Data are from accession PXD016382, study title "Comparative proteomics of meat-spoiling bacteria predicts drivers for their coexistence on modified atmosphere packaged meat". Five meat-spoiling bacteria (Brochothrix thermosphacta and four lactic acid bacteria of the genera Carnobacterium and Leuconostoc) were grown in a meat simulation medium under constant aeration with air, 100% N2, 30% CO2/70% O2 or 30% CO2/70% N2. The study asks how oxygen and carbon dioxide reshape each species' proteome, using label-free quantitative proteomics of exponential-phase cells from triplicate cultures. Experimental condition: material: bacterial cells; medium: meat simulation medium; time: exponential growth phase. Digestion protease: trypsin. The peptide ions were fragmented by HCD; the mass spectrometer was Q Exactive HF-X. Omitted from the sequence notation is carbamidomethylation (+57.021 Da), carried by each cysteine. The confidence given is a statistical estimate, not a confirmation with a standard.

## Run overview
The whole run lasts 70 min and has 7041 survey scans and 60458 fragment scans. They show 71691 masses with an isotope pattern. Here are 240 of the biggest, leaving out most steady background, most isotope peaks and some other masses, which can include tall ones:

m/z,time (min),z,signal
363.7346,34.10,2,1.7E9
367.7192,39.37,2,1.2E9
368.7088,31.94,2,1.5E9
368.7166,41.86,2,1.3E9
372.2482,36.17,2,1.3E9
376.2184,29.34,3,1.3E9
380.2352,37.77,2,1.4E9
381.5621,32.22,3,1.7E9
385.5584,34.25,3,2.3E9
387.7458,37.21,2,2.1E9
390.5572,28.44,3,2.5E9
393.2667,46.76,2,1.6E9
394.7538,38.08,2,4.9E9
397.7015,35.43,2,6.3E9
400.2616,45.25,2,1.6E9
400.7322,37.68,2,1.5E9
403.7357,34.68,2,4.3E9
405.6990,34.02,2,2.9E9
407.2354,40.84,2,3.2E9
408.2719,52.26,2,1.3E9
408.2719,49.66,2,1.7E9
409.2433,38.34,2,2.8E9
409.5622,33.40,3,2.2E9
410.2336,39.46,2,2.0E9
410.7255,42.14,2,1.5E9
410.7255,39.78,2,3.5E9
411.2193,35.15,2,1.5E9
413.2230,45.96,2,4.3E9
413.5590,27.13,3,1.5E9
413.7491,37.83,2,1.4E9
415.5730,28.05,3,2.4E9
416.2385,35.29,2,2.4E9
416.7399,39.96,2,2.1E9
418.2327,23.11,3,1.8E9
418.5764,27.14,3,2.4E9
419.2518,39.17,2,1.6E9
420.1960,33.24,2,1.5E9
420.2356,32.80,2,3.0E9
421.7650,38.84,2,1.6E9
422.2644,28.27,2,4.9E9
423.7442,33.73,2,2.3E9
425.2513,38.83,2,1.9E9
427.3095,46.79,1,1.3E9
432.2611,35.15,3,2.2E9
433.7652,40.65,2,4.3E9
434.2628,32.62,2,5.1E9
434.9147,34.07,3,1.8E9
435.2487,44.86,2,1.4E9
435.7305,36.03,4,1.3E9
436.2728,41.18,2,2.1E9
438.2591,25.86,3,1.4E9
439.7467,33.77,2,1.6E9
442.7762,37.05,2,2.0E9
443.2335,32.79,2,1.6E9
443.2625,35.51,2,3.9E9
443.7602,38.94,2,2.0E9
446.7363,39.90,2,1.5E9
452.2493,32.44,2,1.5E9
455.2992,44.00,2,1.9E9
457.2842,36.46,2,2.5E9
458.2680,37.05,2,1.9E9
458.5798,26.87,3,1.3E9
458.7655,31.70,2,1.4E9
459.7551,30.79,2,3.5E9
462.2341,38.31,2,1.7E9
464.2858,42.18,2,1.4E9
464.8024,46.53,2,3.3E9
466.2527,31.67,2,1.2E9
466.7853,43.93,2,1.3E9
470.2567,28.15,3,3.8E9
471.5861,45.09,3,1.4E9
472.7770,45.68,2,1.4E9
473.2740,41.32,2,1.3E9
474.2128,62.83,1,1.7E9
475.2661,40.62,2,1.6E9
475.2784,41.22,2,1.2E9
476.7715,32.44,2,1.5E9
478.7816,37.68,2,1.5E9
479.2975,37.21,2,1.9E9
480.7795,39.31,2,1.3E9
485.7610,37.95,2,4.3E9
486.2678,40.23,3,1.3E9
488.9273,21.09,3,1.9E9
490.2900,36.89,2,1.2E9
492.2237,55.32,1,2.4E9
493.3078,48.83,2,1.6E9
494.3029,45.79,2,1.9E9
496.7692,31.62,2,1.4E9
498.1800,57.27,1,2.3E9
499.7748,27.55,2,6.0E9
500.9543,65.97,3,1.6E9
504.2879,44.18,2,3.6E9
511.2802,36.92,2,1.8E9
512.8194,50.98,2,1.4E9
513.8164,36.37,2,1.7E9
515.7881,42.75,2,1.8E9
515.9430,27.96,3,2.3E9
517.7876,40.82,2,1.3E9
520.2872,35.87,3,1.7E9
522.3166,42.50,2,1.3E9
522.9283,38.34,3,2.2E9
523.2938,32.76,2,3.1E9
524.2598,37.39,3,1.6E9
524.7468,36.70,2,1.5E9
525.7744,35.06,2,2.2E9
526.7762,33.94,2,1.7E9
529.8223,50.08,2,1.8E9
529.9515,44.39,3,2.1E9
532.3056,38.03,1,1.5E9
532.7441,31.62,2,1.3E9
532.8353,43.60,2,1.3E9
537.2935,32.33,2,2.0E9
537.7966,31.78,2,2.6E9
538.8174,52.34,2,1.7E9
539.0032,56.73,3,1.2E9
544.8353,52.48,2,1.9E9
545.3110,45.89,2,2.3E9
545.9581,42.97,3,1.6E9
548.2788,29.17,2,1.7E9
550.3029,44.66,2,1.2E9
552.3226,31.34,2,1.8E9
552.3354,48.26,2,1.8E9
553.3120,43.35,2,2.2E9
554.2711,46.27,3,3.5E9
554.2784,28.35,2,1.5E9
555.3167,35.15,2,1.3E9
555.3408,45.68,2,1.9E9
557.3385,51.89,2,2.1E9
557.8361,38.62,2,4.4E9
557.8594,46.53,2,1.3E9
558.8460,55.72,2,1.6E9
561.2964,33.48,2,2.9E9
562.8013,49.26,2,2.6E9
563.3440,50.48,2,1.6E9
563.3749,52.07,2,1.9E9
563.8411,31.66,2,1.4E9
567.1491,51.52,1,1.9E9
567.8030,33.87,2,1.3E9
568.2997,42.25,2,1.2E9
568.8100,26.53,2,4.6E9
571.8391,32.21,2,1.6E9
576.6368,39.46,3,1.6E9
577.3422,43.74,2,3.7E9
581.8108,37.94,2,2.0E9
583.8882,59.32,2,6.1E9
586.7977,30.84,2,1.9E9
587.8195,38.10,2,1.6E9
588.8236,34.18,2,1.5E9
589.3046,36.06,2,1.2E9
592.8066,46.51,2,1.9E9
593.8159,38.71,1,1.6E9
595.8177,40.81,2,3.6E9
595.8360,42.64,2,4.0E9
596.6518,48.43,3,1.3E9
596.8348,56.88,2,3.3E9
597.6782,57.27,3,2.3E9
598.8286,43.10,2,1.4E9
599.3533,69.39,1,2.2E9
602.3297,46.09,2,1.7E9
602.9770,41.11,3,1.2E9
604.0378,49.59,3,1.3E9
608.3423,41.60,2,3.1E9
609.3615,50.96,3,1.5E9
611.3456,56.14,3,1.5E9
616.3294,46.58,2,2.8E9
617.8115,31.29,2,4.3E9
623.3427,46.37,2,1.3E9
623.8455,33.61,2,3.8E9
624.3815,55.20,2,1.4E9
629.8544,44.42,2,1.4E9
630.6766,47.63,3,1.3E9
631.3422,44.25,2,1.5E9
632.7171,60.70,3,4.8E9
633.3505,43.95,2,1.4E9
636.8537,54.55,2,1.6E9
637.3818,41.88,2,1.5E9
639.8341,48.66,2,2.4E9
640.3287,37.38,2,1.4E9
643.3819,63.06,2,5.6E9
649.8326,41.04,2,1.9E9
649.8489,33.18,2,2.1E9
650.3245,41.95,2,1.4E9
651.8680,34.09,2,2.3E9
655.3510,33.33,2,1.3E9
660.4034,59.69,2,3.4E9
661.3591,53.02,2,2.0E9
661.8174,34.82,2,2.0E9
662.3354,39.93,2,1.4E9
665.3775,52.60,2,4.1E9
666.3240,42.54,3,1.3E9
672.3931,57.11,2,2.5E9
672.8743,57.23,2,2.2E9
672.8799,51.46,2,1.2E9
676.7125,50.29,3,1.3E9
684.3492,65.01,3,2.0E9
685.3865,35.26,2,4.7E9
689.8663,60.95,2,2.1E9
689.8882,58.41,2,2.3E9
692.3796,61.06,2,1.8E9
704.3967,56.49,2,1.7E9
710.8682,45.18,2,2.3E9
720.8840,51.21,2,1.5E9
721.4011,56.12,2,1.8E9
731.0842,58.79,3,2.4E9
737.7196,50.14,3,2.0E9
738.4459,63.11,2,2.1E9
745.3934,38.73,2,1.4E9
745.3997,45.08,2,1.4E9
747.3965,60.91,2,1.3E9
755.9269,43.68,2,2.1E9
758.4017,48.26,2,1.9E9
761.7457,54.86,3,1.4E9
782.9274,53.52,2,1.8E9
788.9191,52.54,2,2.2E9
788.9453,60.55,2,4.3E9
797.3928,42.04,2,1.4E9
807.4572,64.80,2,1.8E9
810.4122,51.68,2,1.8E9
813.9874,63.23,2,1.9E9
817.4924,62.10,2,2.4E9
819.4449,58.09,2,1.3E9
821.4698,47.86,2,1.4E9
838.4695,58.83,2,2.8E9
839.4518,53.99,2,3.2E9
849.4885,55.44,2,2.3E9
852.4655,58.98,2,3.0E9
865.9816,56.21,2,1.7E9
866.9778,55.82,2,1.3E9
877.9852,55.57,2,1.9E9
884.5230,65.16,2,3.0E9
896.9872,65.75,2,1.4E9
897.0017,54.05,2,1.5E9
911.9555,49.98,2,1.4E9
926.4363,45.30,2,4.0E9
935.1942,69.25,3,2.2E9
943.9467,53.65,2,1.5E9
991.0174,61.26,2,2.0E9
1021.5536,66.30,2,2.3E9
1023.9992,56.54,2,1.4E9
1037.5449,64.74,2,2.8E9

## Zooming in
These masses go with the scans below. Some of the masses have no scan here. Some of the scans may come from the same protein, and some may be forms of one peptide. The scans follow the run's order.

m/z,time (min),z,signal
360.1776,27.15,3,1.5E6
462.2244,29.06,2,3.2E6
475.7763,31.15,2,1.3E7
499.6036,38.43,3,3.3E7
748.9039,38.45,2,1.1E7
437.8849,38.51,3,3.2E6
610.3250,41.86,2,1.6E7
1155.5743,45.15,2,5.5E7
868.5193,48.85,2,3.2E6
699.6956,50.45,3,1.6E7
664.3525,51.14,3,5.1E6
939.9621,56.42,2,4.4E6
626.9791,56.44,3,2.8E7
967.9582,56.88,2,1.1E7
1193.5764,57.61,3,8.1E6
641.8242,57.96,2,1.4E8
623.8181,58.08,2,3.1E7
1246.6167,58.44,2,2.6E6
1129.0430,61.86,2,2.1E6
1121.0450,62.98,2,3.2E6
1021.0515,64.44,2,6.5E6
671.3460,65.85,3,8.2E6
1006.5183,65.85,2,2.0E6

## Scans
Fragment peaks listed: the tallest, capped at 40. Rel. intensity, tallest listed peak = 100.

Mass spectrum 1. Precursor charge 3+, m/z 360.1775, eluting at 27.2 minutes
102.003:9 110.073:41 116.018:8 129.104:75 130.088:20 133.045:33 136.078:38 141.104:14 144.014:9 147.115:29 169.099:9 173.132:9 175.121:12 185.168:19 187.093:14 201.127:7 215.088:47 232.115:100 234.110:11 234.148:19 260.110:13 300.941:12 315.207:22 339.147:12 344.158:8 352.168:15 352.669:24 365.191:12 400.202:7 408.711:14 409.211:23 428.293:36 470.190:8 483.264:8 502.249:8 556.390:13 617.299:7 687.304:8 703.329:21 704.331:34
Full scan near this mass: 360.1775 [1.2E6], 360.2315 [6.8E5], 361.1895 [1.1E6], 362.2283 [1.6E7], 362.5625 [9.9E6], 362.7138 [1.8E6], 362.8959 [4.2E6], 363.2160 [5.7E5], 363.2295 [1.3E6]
Rank 1: CVLSNHMSK picked at isotope +3
Certainty: probable, 90%
Competing matches: -
Fragment annotation: 147.115 y_1 | 234.148 y_2 | 365.191 y_3 | 502.249 y_4 | 703.329 y_6 | 352.168 y_6^2+ | 408.711 y_7^2+ | 260.110 b_2 | 129.104 y_1-H2O | 130.088 y_1-NH3 | 133.045 a_1 | 232.115 a_2 | 339.147 internal SNH | 470.190 internal SNHM | 110.073 imm H | 352.669 y_6^2+ iso1 | 409.211 y_7^2+ iso1 | 704.331 y_6 iso1

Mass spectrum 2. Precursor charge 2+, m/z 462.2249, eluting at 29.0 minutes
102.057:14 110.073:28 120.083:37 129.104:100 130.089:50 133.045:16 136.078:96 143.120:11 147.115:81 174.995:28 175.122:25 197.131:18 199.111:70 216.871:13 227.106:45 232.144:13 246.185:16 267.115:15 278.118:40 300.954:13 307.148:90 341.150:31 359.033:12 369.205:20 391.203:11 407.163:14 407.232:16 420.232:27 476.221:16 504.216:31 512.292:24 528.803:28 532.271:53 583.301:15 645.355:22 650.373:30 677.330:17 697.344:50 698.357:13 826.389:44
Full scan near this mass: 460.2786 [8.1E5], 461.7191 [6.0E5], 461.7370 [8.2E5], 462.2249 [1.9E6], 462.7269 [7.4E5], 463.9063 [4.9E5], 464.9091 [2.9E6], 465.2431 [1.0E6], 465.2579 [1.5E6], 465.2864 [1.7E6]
Rank 1: PENYICK
Certainty: secure, 99%
Competing matches: -
Fragment annotation: 147.115 y_1 | 307.148 y_2 | 420.232 y_3 | 583.301 y_4 | 697.344 y_5 | 826.389 y_6 | 227.106 b_2 | 341.150 b_3 | 504.216 b_4 | 129.104 y_1-H2O | 130.089 y_1-NH3 | 199.111 a_2 | 476.221 a_4 | 278.118 internal NY | 391.203 internal NYI | 407.163 internal ENY | 102.057 imm E | 133.045 imm C(cam) | 136.078 imm Y

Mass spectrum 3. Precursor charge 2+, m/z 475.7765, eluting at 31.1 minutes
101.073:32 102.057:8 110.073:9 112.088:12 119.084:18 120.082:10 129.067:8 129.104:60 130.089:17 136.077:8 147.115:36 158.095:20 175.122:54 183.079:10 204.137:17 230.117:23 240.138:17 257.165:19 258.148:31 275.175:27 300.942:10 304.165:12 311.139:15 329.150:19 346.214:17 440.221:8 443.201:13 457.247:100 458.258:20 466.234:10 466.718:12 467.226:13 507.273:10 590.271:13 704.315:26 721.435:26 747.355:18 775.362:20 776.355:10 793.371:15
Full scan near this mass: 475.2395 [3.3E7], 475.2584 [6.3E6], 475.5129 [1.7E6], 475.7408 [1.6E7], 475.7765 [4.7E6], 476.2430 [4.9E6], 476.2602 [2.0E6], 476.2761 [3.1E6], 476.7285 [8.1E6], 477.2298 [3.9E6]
Rank 1: TQFKLEGK
Certainty: probable, 90%
Competing matches: -
Fragment annotation: 147.115 y_1 | 204.137 y_2 | 721.435 y_6 | 230.117 b_2 | 130.089 y_1-NH3 | 120.082 imm F

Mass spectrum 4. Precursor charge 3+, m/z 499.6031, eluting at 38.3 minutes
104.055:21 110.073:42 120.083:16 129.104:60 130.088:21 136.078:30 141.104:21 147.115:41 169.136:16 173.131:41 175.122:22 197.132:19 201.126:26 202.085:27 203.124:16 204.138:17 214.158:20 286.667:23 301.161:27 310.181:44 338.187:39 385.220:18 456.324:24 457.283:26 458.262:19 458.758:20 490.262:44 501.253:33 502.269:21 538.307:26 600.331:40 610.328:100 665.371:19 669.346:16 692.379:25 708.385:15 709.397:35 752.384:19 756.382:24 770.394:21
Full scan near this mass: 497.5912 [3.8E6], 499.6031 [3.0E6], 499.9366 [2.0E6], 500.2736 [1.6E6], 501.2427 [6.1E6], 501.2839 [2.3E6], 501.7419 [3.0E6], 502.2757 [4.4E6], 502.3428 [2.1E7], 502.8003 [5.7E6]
Rank 1: SIHYVSTVSNVYK
Certainty: secure, 99%
Competing matches: -
Fragment annotation: 147.115 y_1 | 310.181 y_2 | 610.328 y_5 | 709.397 y_6 | 201.126 b_2 | 338.187 b_3 | 501.253 b_4 | 129.104 y_1-H2O | 130.088 y_1-NH3 | 490.262 y_9-NH3^2+ | 669.346 b_6-H2O | 770.394 b_7-H2O | 173.131 a_2 | 202.085 internal SN | 110.073 imm H | 136.078 imm Y

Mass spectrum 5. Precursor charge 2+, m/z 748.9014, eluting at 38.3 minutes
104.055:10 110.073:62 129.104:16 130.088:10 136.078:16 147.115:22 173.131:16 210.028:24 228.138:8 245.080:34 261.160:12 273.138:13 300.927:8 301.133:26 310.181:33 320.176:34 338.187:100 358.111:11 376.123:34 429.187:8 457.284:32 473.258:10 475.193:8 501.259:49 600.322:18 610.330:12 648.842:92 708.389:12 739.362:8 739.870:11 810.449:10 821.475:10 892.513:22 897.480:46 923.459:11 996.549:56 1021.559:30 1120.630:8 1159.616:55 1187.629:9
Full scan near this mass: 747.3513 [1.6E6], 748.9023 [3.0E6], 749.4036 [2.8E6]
Same neutral mass as scan 4, at another charge and at about the same time. Shared peaks include scan 4's b_3, y_1, y_2 and y_5.
Rank 1: SIHYVSTVSNVYK
Certainty: secure, 99%
Competing matches: -
Fragment annotation: 147.115 y_1 | 310.181 y_2 | 610.330 y_5 | 810.449 y_7 | 897.480 y_8 | 996.549 y_9 | 1159.616 y_10 | 648.842 y_11^2+ | 338.187 b_3 | 600.322 b_5 | 1187.629 b_11 | 129.104 y_1-H2O | 130.088 y_1-NH3 | 320.176 b_3-H2O | 173.131 a_2 | 273.138 internal HY-CO | 301.133 internal HY | 110.073 imm H | 136.078 imm Y

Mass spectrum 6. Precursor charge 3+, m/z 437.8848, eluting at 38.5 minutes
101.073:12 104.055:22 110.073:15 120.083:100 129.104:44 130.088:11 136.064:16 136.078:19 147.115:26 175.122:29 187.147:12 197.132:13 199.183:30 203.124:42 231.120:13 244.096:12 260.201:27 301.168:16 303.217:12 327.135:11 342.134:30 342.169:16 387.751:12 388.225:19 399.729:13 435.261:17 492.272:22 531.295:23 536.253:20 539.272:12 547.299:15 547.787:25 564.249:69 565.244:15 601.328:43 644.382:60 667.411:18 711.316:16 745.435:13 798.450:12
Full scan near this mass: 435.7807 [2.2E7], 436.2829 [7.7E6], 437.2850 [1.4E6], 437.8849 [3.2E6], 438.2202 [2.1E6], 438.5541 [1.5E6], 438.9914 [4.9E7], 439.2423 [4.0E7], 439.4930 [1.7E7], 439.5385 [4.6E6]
Rank 1: YRDEFPEDIK
Certainty: probable, 90%
Competing matches: -
Fragment annotation: 147.115 y_1 | 260.201 y_2 | 601.328 y_5 | 301.168 y_5^2+ | 564.249 b_4 | 711.316 b_5 | 129.104 y_1-H2O | 130.088 y_1-NH3 | 536.253 a_4 | 342.134 internal PED | 120.083 imm F | 136.078 imm Y

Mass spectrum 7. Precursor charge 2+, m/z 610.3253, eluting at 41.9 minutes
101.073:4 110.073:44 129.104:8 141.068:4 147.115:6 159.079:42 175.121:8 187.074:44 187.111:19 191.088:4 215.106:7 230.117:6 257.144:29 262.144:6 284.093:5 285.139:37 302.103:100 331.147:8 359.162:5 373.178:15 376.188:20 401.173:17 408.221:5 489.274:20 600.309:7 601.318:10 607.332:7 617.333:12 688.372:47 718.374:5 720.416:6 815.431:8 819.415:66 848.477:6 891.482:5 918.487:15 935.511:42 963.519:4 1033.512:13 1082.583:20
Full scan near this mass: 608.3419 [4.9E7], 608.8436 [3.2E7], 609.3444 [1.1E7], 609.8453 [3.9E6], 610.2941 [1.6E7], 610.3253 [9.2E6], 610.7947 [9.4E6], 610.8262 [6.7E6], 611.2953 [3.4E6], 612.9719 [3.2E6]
Rank 1: HFSQIITSMR
Certainty: secure, 99%
Competing matches: -
Fragment annotation: 175.121 y_1 | 607.332 y_5 | 720.416 y_6 | 848.477 y_7 | 935.511 y_8 | 1082.583 y_9 | 285.139 b_2 | 918.487 y_8-NH3 | 257.144 a_2 | 601.318 parent-H2O^2+ | 101.073 imm Q | 110.073 imm H
Probable second peptide in the scan: DADVMAQLNDK/2 at m/z 610.29, with 147.115 y_1 | 187.074 b_2 | 262.144 y_2 | 302.103 b_3 | 376.188 y_3 | 401.173 b_4 | 489.274 y_4 | 617.333 y_5 | 688.372 y_6 | 819.415 y_7 | 1033.512 y_9

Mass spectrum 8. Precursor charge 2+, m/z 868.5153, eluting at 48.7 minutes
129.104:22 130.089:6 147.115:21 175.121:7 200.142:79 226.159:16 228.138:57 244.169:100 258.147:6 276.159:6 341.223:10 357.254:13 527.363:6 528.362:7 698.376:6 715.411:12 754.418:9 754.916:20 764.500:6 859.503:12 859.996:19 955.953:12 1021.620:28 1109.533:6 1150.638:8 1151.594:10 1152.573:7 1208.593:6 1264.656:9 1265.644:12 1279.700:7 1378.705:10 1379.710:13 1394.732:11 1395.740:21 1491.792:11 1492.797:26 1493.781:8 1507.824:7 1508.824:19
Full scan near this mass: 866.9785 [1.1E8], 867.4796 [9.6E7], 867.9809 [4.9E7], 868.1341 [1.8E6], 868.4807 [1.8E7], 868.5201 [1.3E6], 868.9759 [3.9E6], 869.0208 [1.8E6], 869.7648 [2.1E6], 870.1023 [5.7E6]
Rank 1: ELIRPEVLAPAGTLEK
Certainty: uncertain, 60%
Competing matches: -
Fragment annotation: 147.115 y_1 | 276.159 y_2 | 715.411 y_7 | 1021.620 b_9 | 130.089 y_1-NH3 | 258.147 y_2-H2O | 698.376 y_7-NH3 | 859.503 parent-H2O^2+ | 859.996 parent-NH3^2+

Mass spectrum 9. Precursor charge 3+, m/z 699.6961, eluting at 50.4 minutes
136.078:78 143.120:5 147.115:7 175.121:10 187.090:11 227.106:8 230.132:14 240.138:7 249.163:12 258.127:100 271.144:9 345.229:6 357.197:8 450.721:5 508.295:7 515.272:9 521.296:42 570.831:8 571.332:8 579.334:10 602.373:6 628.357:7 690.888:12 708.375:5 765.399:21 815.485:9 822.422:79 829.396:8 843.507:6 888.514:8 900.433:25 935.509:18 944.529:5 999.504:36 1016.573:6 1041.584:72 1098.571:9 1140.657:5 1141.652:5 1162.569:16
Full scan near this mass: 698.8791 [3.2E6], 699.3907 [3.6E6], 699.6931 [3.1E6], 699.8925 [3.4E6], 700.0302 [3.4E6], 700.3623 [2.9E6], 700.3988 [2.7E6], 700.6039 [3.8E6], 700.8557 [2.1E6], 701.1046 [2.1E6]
Rank 1: TAIHYGADAVYIGGEAYGLR
Certainty: secure, 99%
Competing matches: -
Fragment annotation: 175.121 y_1 | 345.229 y_3 | 508.295 y_4 | 579.334 y_5 | 708.375 y_6 | 765.399 y_7 | 822.422 y_8 | 935.509 y_9 | 1098.571 y_10 | 829.396 b_8 | 900.433 b_9 | 450.721 b_9^2+ | 999.504 b_10 | 1162.569 b_11 | 136.078 imm Y

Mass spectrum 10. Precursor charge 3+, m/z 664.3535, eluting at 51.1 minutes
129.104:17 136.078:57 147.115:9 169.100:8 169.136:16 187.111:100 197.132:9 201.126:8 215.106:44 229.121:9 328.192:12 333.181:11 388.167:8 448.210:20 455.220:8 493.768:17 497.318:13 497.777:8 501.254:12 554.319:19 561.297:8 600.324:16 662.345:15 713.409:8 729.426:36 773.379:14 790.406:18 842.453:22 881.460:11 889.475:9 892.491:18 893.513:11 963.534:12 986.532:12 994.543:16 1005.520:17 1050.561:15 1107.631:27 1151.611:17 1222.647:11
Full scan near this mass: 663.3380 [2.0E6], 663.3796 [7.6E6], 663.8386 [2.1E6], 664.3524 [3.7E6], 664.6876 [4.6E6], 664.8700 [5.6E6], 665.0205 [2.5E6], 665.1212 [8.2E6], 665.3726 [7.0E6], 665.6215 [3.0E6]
Rank 1: SYHLVIEYPVQTIN[Deamidated]GEK
Certainty: secure, 99%
Competing matches: -
Fragment annotation: 147.115 y_1 | 333.181 y_3 | 448.210 y_4 | 561.297 y_5 | 662.345 y_6 | 790.406 y_7 | 889.475 y_8 | 986.532 y_9 | 493.768 y_9^2+ | 388.167 b_3 | 501.254 b_4 | 600.324 b_5 | 713.409 b_6 | 842.453 b_7 | 1005.520 b_8 | 129.104 y_1-H2O | 773.379 y_7-NH3 | 136.078 imm Y

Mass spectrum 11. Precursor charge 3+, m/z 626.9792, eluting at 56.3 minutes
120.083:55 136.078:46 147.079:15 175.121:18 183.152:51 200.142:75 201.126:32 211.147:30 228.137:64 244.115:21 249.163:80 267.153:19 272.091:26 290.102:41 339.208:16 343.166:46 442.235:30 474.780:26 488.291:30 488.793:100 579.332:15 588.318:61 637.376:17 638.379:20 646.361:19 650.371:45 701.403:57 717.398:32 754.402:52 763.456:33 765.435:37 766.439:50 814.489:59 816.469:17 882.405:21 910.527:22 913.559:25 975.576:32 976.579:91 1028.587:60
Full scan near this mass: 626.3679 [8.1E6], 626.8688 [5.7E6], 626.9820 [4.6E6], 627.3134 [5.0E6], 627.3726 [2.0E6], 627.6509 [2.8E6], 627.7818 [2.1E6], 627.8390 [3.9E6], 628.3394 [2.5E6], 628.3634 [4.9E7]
Rank 1: SSDIFFEEGIPHIEMK
Certainty: uncertain, 60%
Competing matches: -
Fragment annotation: 754.402 y_6 | 290.102 b_3 | 272.091 b_3-H2O | 147.079 a_2 | 120.083 imm F

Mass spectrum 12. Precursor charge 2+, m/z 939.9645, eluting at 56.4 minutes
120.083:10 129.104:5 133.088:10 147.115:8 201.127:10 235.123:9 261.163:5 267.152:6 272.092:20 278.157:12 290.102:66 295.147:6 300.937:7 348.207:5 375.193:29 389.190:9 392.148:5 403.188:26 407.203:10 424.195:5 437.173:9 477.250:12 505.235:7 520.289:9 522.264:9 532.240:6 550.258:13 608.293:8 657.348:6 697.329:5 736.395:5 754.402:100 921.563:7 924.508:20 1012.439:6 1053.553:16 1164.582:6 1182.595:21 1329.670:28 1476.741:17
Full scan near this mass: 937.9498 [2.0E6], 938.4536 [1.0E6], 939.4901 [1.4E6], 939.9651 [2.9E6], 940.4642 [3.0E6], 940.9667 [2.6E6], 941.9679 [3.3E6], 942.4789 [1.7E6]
Rank 1: SSDIFFEEGIPHIEMK
Certainty: secure, 99%
Competing matches: -
Fragment annotation: 147.115 y_1 | 278.157 y_2 | 407.203 y_3 | 520.289 y_4 | 657.348 y_5 | 754.402 y_6 | 924.508 y_8 | 1053.553 y_9 | 1182.595 y_10 | 1329.670 y_11 | 1476.741 y_12 | 290.102 b_3 | 403.188 b_4 | 550.258 b_5 | 697.329 b_6 | 1012.439 b_9 | 129.104 y_1-H2O | 389.190 y_3-H2O | 736.395 y_6-H2O | 1164.582 y_10-H2O | 272.092 b_3-H2O | 375.193 a_4 | 522.264 a_5 | 235.123 internal PH | 261.163 internal IF | 267.152 internal FF-CO | 295.147 internal FF | 348.207 internal IPH | 424.195 internal FFE | 477.250 internal PHIE | 608.293 internal PHIEM | 120.083 imm F

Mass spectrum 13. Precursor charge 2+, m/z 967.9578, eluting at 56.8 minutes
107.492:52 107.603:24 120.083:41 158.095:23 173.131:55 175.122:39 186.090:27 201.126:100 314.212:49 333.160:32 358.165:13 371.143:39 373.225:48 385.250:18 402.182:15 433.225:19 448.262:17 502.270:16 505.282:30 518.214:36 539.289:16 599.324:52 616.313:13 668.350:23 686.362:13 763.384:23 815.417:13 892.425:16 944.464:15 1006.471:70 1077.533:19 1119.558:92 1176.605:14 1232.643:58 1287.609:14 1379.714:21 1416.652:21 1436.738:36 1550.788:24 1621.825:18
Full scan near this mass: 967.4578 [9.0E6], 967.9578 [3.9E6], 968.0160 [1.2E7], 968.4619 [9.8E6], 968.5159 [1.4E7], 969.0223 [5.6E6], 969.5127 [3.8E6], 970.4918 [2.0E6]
Rank 1: NAFSVEDEVEFYGPGFK
Certainty: secure, 99%
Competing matches: -
Fragment annotation: 448.262 y_4 | 505.282 y_5 | 668.350 y_6 | 815.417 y_7 | 944.464 y_8 | 1287.609 y_11 | 1416.652 y_12 | 186.090 b_2 | 333.160 b_3 | 402.182 b_4-H2O | 158.095 a_2 | 358.165 internal EVE | 120.083 imm F
Probable second peptide in the scan: TVIANGFIINEFNEPTR/2 at m/z 968.02, with 175.122 y_1 | 201.126 b_2 | 314.212 b_3 | 373.225 y_3 | 385.250 b_4 | 502.270 y_4 | 616.313 y_5 | 763.384 y_6 | 892.425 y_7 | 1006.471 y_8 | 1119.558 y_9 | 1232.643 y_10 | 1379.714 y_11 | 1436.738 y_12 | 1550.788 y_13 | 1621.825 y_14

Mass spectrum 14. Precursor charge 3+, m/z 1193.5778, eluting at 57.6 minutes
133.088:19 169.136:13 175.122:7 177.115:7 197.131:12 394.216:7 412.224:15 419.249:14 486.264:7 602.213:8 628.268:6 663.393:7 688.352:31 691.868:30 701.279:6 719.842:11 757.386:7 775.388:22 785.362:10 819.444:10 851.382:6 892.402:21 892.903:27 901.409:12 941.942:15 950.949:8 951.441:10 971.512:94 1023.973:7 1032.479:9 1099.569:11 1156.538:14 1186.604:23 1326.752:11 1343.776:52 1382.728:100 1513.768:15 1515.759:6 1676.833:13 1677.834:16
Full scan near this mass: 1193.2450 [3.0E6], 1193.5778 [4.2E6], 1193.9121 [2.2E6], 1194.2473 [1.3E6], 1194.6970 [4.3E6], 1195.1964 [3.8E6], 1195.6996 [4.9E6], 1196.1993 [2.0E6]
Rank 1: NEDNEVIDRAPNAMMTVYMPVSQPVSPGDMIR picked at isotope +2
Certainty: secure, 99%
Competing matches: -
Fragment annotation: 175.122 y_1 | 419.249 y_3 | 688.352 y_6 | 775.388 y_7 | 971.512 y_9 | 486.264 y_9^2+ | 1099.569 y_10 | 1186.604 y_11 | 1382.728 y_13 | 691.868 y_13^2+ | 1513.768 y_14 | 757.386 y_14^2+ | 1676.833 y_15 | 602.213 b_5 | 701.279 b_6 | 1156.538 b_10 | 719.842 b_13^2+ | 785.362 b_14^2+ | 901.409 b_16^2+ | 950.949 b_17^2+ | 1032.479 b_18^2+ | 892.402 b_16-H2O^2+ | 941.942 b_17-H2O^2+ | 169.136 internal PV-CO | 197.131 internal PV | 412.224 internal PVSQ | 892.903 b_16-H2O^2+ iso1 | 1677.834 y_15 iso1

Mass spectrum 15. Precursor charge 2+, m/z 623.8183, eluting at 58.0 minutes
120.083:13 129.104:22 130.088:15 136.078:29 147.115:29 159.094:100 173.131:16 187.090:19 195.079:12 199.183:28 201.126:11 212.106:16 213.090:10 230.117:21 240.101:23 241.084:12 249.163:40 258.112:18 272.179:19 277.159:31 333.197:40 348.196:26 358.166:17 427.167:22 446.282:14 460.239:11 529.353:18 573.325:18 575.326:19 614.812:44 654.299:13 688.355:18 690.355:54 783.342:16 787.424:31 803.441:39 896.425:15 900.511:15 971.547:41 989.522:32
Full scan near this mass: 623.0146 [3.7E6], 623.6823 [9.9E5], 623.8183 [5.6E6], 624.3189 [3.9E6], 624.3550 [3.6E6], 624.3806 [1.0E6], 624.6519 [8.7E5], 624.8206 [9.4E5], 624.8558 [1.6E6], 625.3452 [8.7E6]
Rank 1: QEWIDELWK
Certainty: secure, 99%
Competing matches: -
Fragment annotation: 147.115 y_1 | 333.197 y_2 | 446.282 y_3 | 575.326 y_4 | 690.355 y_5 | 803.441 y_6 | 989.522 y_7 | 258.112 b_2 | 129.104 y_1-H2O | 130.088 y_1-NH3 | 240.101 b_2-H2O | 241.084 b_2-NH3 | 427.167 b_3-NH3 | 654.299 b_5-H2O | 783.342 b_6-H2O | 896.425 b_7-H2O | 230.117 a_2 | 614.812 parent-H2O^2+ | 358.166 internal IDE | 159.094 imm W
Probable second peptide in the scan: YLAIVDLGMPR/2 at m/z 624.35, with 277.159 b_2 | 348.196 b_3 | 460.239 y_4 | 573.325 y_5 | 688.355 y_6 | 787.424 y_7 | 900.511 y_8 | 971.547 y_9

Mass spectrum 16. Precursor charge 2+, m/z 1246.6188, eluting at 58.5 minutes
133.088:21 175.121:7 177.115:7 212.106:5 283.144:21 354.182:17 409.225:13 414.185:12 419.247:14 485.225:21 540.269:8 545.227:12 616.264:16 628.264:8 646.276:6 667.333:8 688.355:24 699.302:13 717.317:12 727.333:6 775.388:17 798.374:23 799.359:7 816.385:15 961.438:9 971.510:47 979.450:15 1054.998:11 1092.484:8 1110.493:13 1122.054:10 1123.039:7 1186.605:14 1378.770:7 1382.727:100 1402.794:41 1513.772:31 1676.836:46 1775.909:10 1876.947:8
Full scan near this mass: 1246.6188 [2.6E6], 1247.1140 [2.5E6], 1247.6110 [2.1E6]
Rank 1: APNAMMTVYMPVSQPVSPGDMIR
Certainty: secure, 99%
Competing matches: -
Fragment annotation: 175.121 y_1 | 419.247 y_3 | 688.355 y_6 | 775.388 y_7 | 971.510 y_9 | 1186.605 y_11 | 1382.727 y_13 | 1513.772 y_14 | 1676.836 y_15 | 1775.909 y_16 | 1876.947 y_17 | 283.144 b_3 | 354.182 b_4 | 485.225 b_5 | 616.264 b_6 | 717.317 b_7 | 816.385 b_8 | 979.450 b_9 | 1110.493 b_10 | 699.302 b_7-H2O | 798.374 b_8-H2O | 799.359 b_8-NH3 | 961.438 b_9-H2O | 1092.484 b_10-H2O | 212.106 internal PN | 414.185 internal PNAM | 545.227 internal PNAMM | 646.276 internal PNAMMT

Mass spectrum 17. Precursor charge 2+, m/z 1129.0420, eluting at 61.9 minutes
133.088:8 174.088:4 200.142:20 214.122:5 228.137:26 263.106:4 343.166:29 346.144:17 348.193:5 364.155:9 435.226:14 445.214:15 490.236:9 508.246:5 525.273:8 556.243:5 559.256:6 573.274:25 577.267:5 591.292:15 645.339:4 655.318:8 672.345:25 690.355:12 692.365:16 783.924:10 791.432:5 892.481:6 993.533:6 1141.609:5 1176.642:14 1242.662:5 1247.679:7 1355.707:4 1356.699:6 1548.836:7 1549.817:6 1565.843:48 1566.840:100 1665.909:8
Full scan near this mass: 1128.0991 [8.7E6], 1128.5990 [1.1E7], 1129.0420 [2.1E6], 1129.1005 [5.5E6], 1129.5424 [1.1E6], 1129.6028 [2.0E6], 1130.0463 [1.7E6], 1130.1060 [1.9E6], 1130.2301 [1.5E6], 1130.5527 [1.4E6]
Rank 1: M[Oxidation]EDWDGFLAPYQQTVAELK
Certainty: uncertain, 60%
Competing matches: -
Fragment annotation: 1176.642 y_10 | 1247.679 y_11

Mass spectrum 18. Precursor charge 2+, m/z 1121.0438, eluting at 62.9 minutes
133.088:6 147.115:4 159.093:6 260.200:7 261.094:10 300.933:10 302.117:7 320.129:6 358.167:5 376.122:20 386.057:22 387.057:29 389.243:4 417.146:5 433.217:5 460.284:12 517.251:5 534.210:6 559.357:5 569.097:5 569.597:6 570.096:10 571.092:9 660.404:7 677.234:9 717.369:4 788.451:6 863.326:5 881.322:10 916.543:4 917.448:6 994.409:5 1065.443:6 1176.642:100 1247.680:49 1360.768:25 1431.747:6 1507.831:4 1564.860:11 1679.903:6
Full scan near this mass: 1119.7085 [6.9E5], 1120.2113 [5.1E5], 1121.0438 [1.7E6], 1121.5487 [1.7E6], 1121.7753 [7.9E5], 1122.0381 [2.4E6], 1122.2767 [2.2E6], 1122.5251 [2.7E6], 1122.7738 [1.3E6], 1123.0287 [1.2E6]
Rank 1: MEDWDGFLAPYQQTVAELK
Certainty: secure, 99%
Competing matches: -
Fragment annotation: 147.115 y_1 | 260.200 y_2 | 389.243 y_3 | 460.284 y_4 | 559.357 y_5 | 660.404 y_6 | 1176.642 y_10 | 1247.680 y_11 | 1360.768 y_12 | 1507.831 y_13 | 1564.860 y_14 | 1679.903 y_15 | 261.094 b_2 | 376.122 b_3 | 677.234 b_5 | 881.322 b_7 | 994.409 b_8 | 1065.443 b_9 | 302.117 internal DW | 320.129 internal DGF | 417.146 internal DWD | 433.217 internal DGFL | 517.251 internal PYQQ | 717.369 internal PYQQTV | 159.093 imm W

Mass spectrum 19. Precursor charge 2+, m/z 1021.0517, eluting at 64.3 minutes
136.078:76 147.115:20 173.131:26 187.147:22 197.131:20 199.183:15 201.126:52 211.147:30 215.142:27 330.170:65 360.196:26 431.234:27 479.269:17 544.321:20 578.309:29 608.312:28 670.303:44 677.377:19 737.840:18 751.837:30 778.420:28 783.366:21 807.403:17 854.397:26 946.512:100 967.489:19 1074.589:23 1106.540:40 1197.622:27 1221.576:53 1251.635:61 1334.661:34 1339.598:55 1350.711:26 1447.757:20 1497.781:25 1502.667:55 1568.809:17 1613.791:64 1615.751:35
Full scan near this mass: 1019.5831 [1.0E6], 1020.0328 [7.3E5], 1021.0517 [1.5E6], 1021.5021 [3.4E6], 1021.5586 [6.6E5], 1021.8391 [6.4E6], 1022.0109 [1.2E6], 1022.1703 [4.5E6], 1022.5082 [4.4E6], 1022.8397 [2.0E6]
Rank 1: IPVYAFVGQVLAYDEQTK
Certainty: secure, 99%
Competing matches: -
Fragment annotation: 147.115 y_1 | 783.366 y_6 | 854.397 y_7 | 967.489 y_8 | 1251.635 y_11 | 1350.711 y_12 | 1497.781 y_13 | 1568.809 y_14 | 211.147 b_2 | 544.321 b_5 | 360.196 internal PVY | 431.234 internal PVYA | 578.309 internal PVYAF | 677.377 internal PVYAFV | 136.078 imm Y

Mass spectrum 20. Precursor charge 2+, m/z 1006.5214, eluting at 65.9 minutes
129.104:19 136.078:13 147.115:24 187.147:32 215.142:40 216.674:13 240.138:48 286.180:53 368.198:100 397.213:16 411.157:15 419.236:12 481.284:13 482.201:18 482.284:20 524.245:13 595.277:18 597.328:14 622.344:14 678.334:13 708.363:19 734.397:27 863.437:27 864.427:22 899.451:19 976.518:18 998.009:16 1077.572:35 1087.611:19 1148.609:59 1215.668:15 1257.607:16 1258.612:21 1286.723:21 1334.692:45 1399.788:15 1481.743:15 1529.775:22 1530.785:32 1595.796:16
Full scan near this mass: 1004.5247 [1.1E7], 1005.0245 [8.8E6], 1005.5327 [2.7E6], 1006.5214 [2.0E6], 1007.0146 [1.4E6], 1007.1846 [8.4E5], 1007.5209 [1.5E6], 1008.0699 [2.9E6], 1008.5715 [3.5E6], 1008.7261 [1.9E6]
Rank 1: TLAMNFWATIEHSLSYK
Certainty: probable, 90%
Competing matches: -
Fragment annotation: 147.115 y_1 | 397.213 y_3 | 597.328 y_5 | 734.397 y_6 | 863.437 y_7 | 976.518 y_8 | 1077.572 y_9 | 1148.609 y_10 | 1334.692 y_11 | 1481.743 y_12 | 1595.796 y_13 | 899.451 y_15^2+ | 215.142 b_2 | 286.180 b_3 | 678.334 b_6 | 864.427 b_7 | 129.104 y_1-H2O | 187.147 a_2 | 998.009 parent-NH3^2+ | 136.078 imm Y

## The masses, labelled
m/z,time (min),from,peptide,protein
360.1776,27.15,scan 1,CVLSNHMSK picked at isotope +3,yrrO
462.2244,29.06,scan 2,PENYICK,yrrO
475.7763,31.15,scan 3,TQFKLEGK,relP
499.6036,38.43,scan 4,SIHYVSTVSNVYK,yrrO
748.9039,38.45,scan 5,SIHYVSTVSNVYK,yrrO
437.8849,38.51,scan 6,YRDEFPEDIK,relP
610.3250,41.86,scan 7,HFSQIITSMR,yrrO
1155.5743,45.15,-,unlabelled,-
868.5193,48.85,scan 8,ELIRPEVLAPAGTLEK (uncertain),"yrrO, if the peptide is right"
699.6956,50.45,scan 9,TAIHYGADAVYIGGEAYGLR,yrrO
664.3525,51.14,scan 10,SYHLVIEYPVQTIN[Deamidated]GEK,relP
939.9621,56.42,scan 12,SSDIFFEEGIPHIEMK,yyaT
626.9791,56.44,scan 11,SSDIFFEEGIPHIEMK (uncertain),"yyaT, if the peptide is right"
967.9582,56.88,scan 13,NAFSVEDEVEFYGPGFK,yrrO
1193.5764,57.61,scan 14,NEDNEVIDRAPNAMMTVYMPVSQPVSPGDMIR picked at isotope +2,yrrO
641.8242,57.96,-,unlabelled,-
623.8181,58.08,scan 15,QEWIDELWK,yrrO
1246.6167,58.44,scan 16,APNAMMTVYMPVSQPVSPGDMIR,yrrO
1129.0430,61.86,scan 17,M[Oxidation]EDWDGFLAPYQQTVAELK (uncertain),"relP, if the peptide is right"
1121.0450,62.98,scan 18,MEDWDGFLAPYQQTVAELK,relP
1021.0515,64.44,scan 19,IPVYAFVGQVLAYDEQTK,yrrO
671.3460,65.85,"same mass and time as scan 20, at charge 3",TLAMNFWATIEHSLSYK,relP
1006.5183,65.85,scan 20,TLAMNFWATIEHSLSYK,relP

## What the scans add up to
- Scans 1, 2, 4, 5, 7, 9, 13, 14, 15, 16 and 19: 10 peptides of Collagenase-like protease (yrrO, A0A1D2LTC6). These scans cover residues 22-41, 180-188, 260-272, 282-297, 325-342 and 350-408 of its 411 residues. Scan 8 may belong here too.
- Scans 3, 6, 10, 18 and 20: 5 peptides of GTP diphosphokinase (relP, A0A1D2LK92). These scans cover residues 1-19, 27-34, 117-133 and 143-169 of its 216 residues. Scan 17 may belong here too.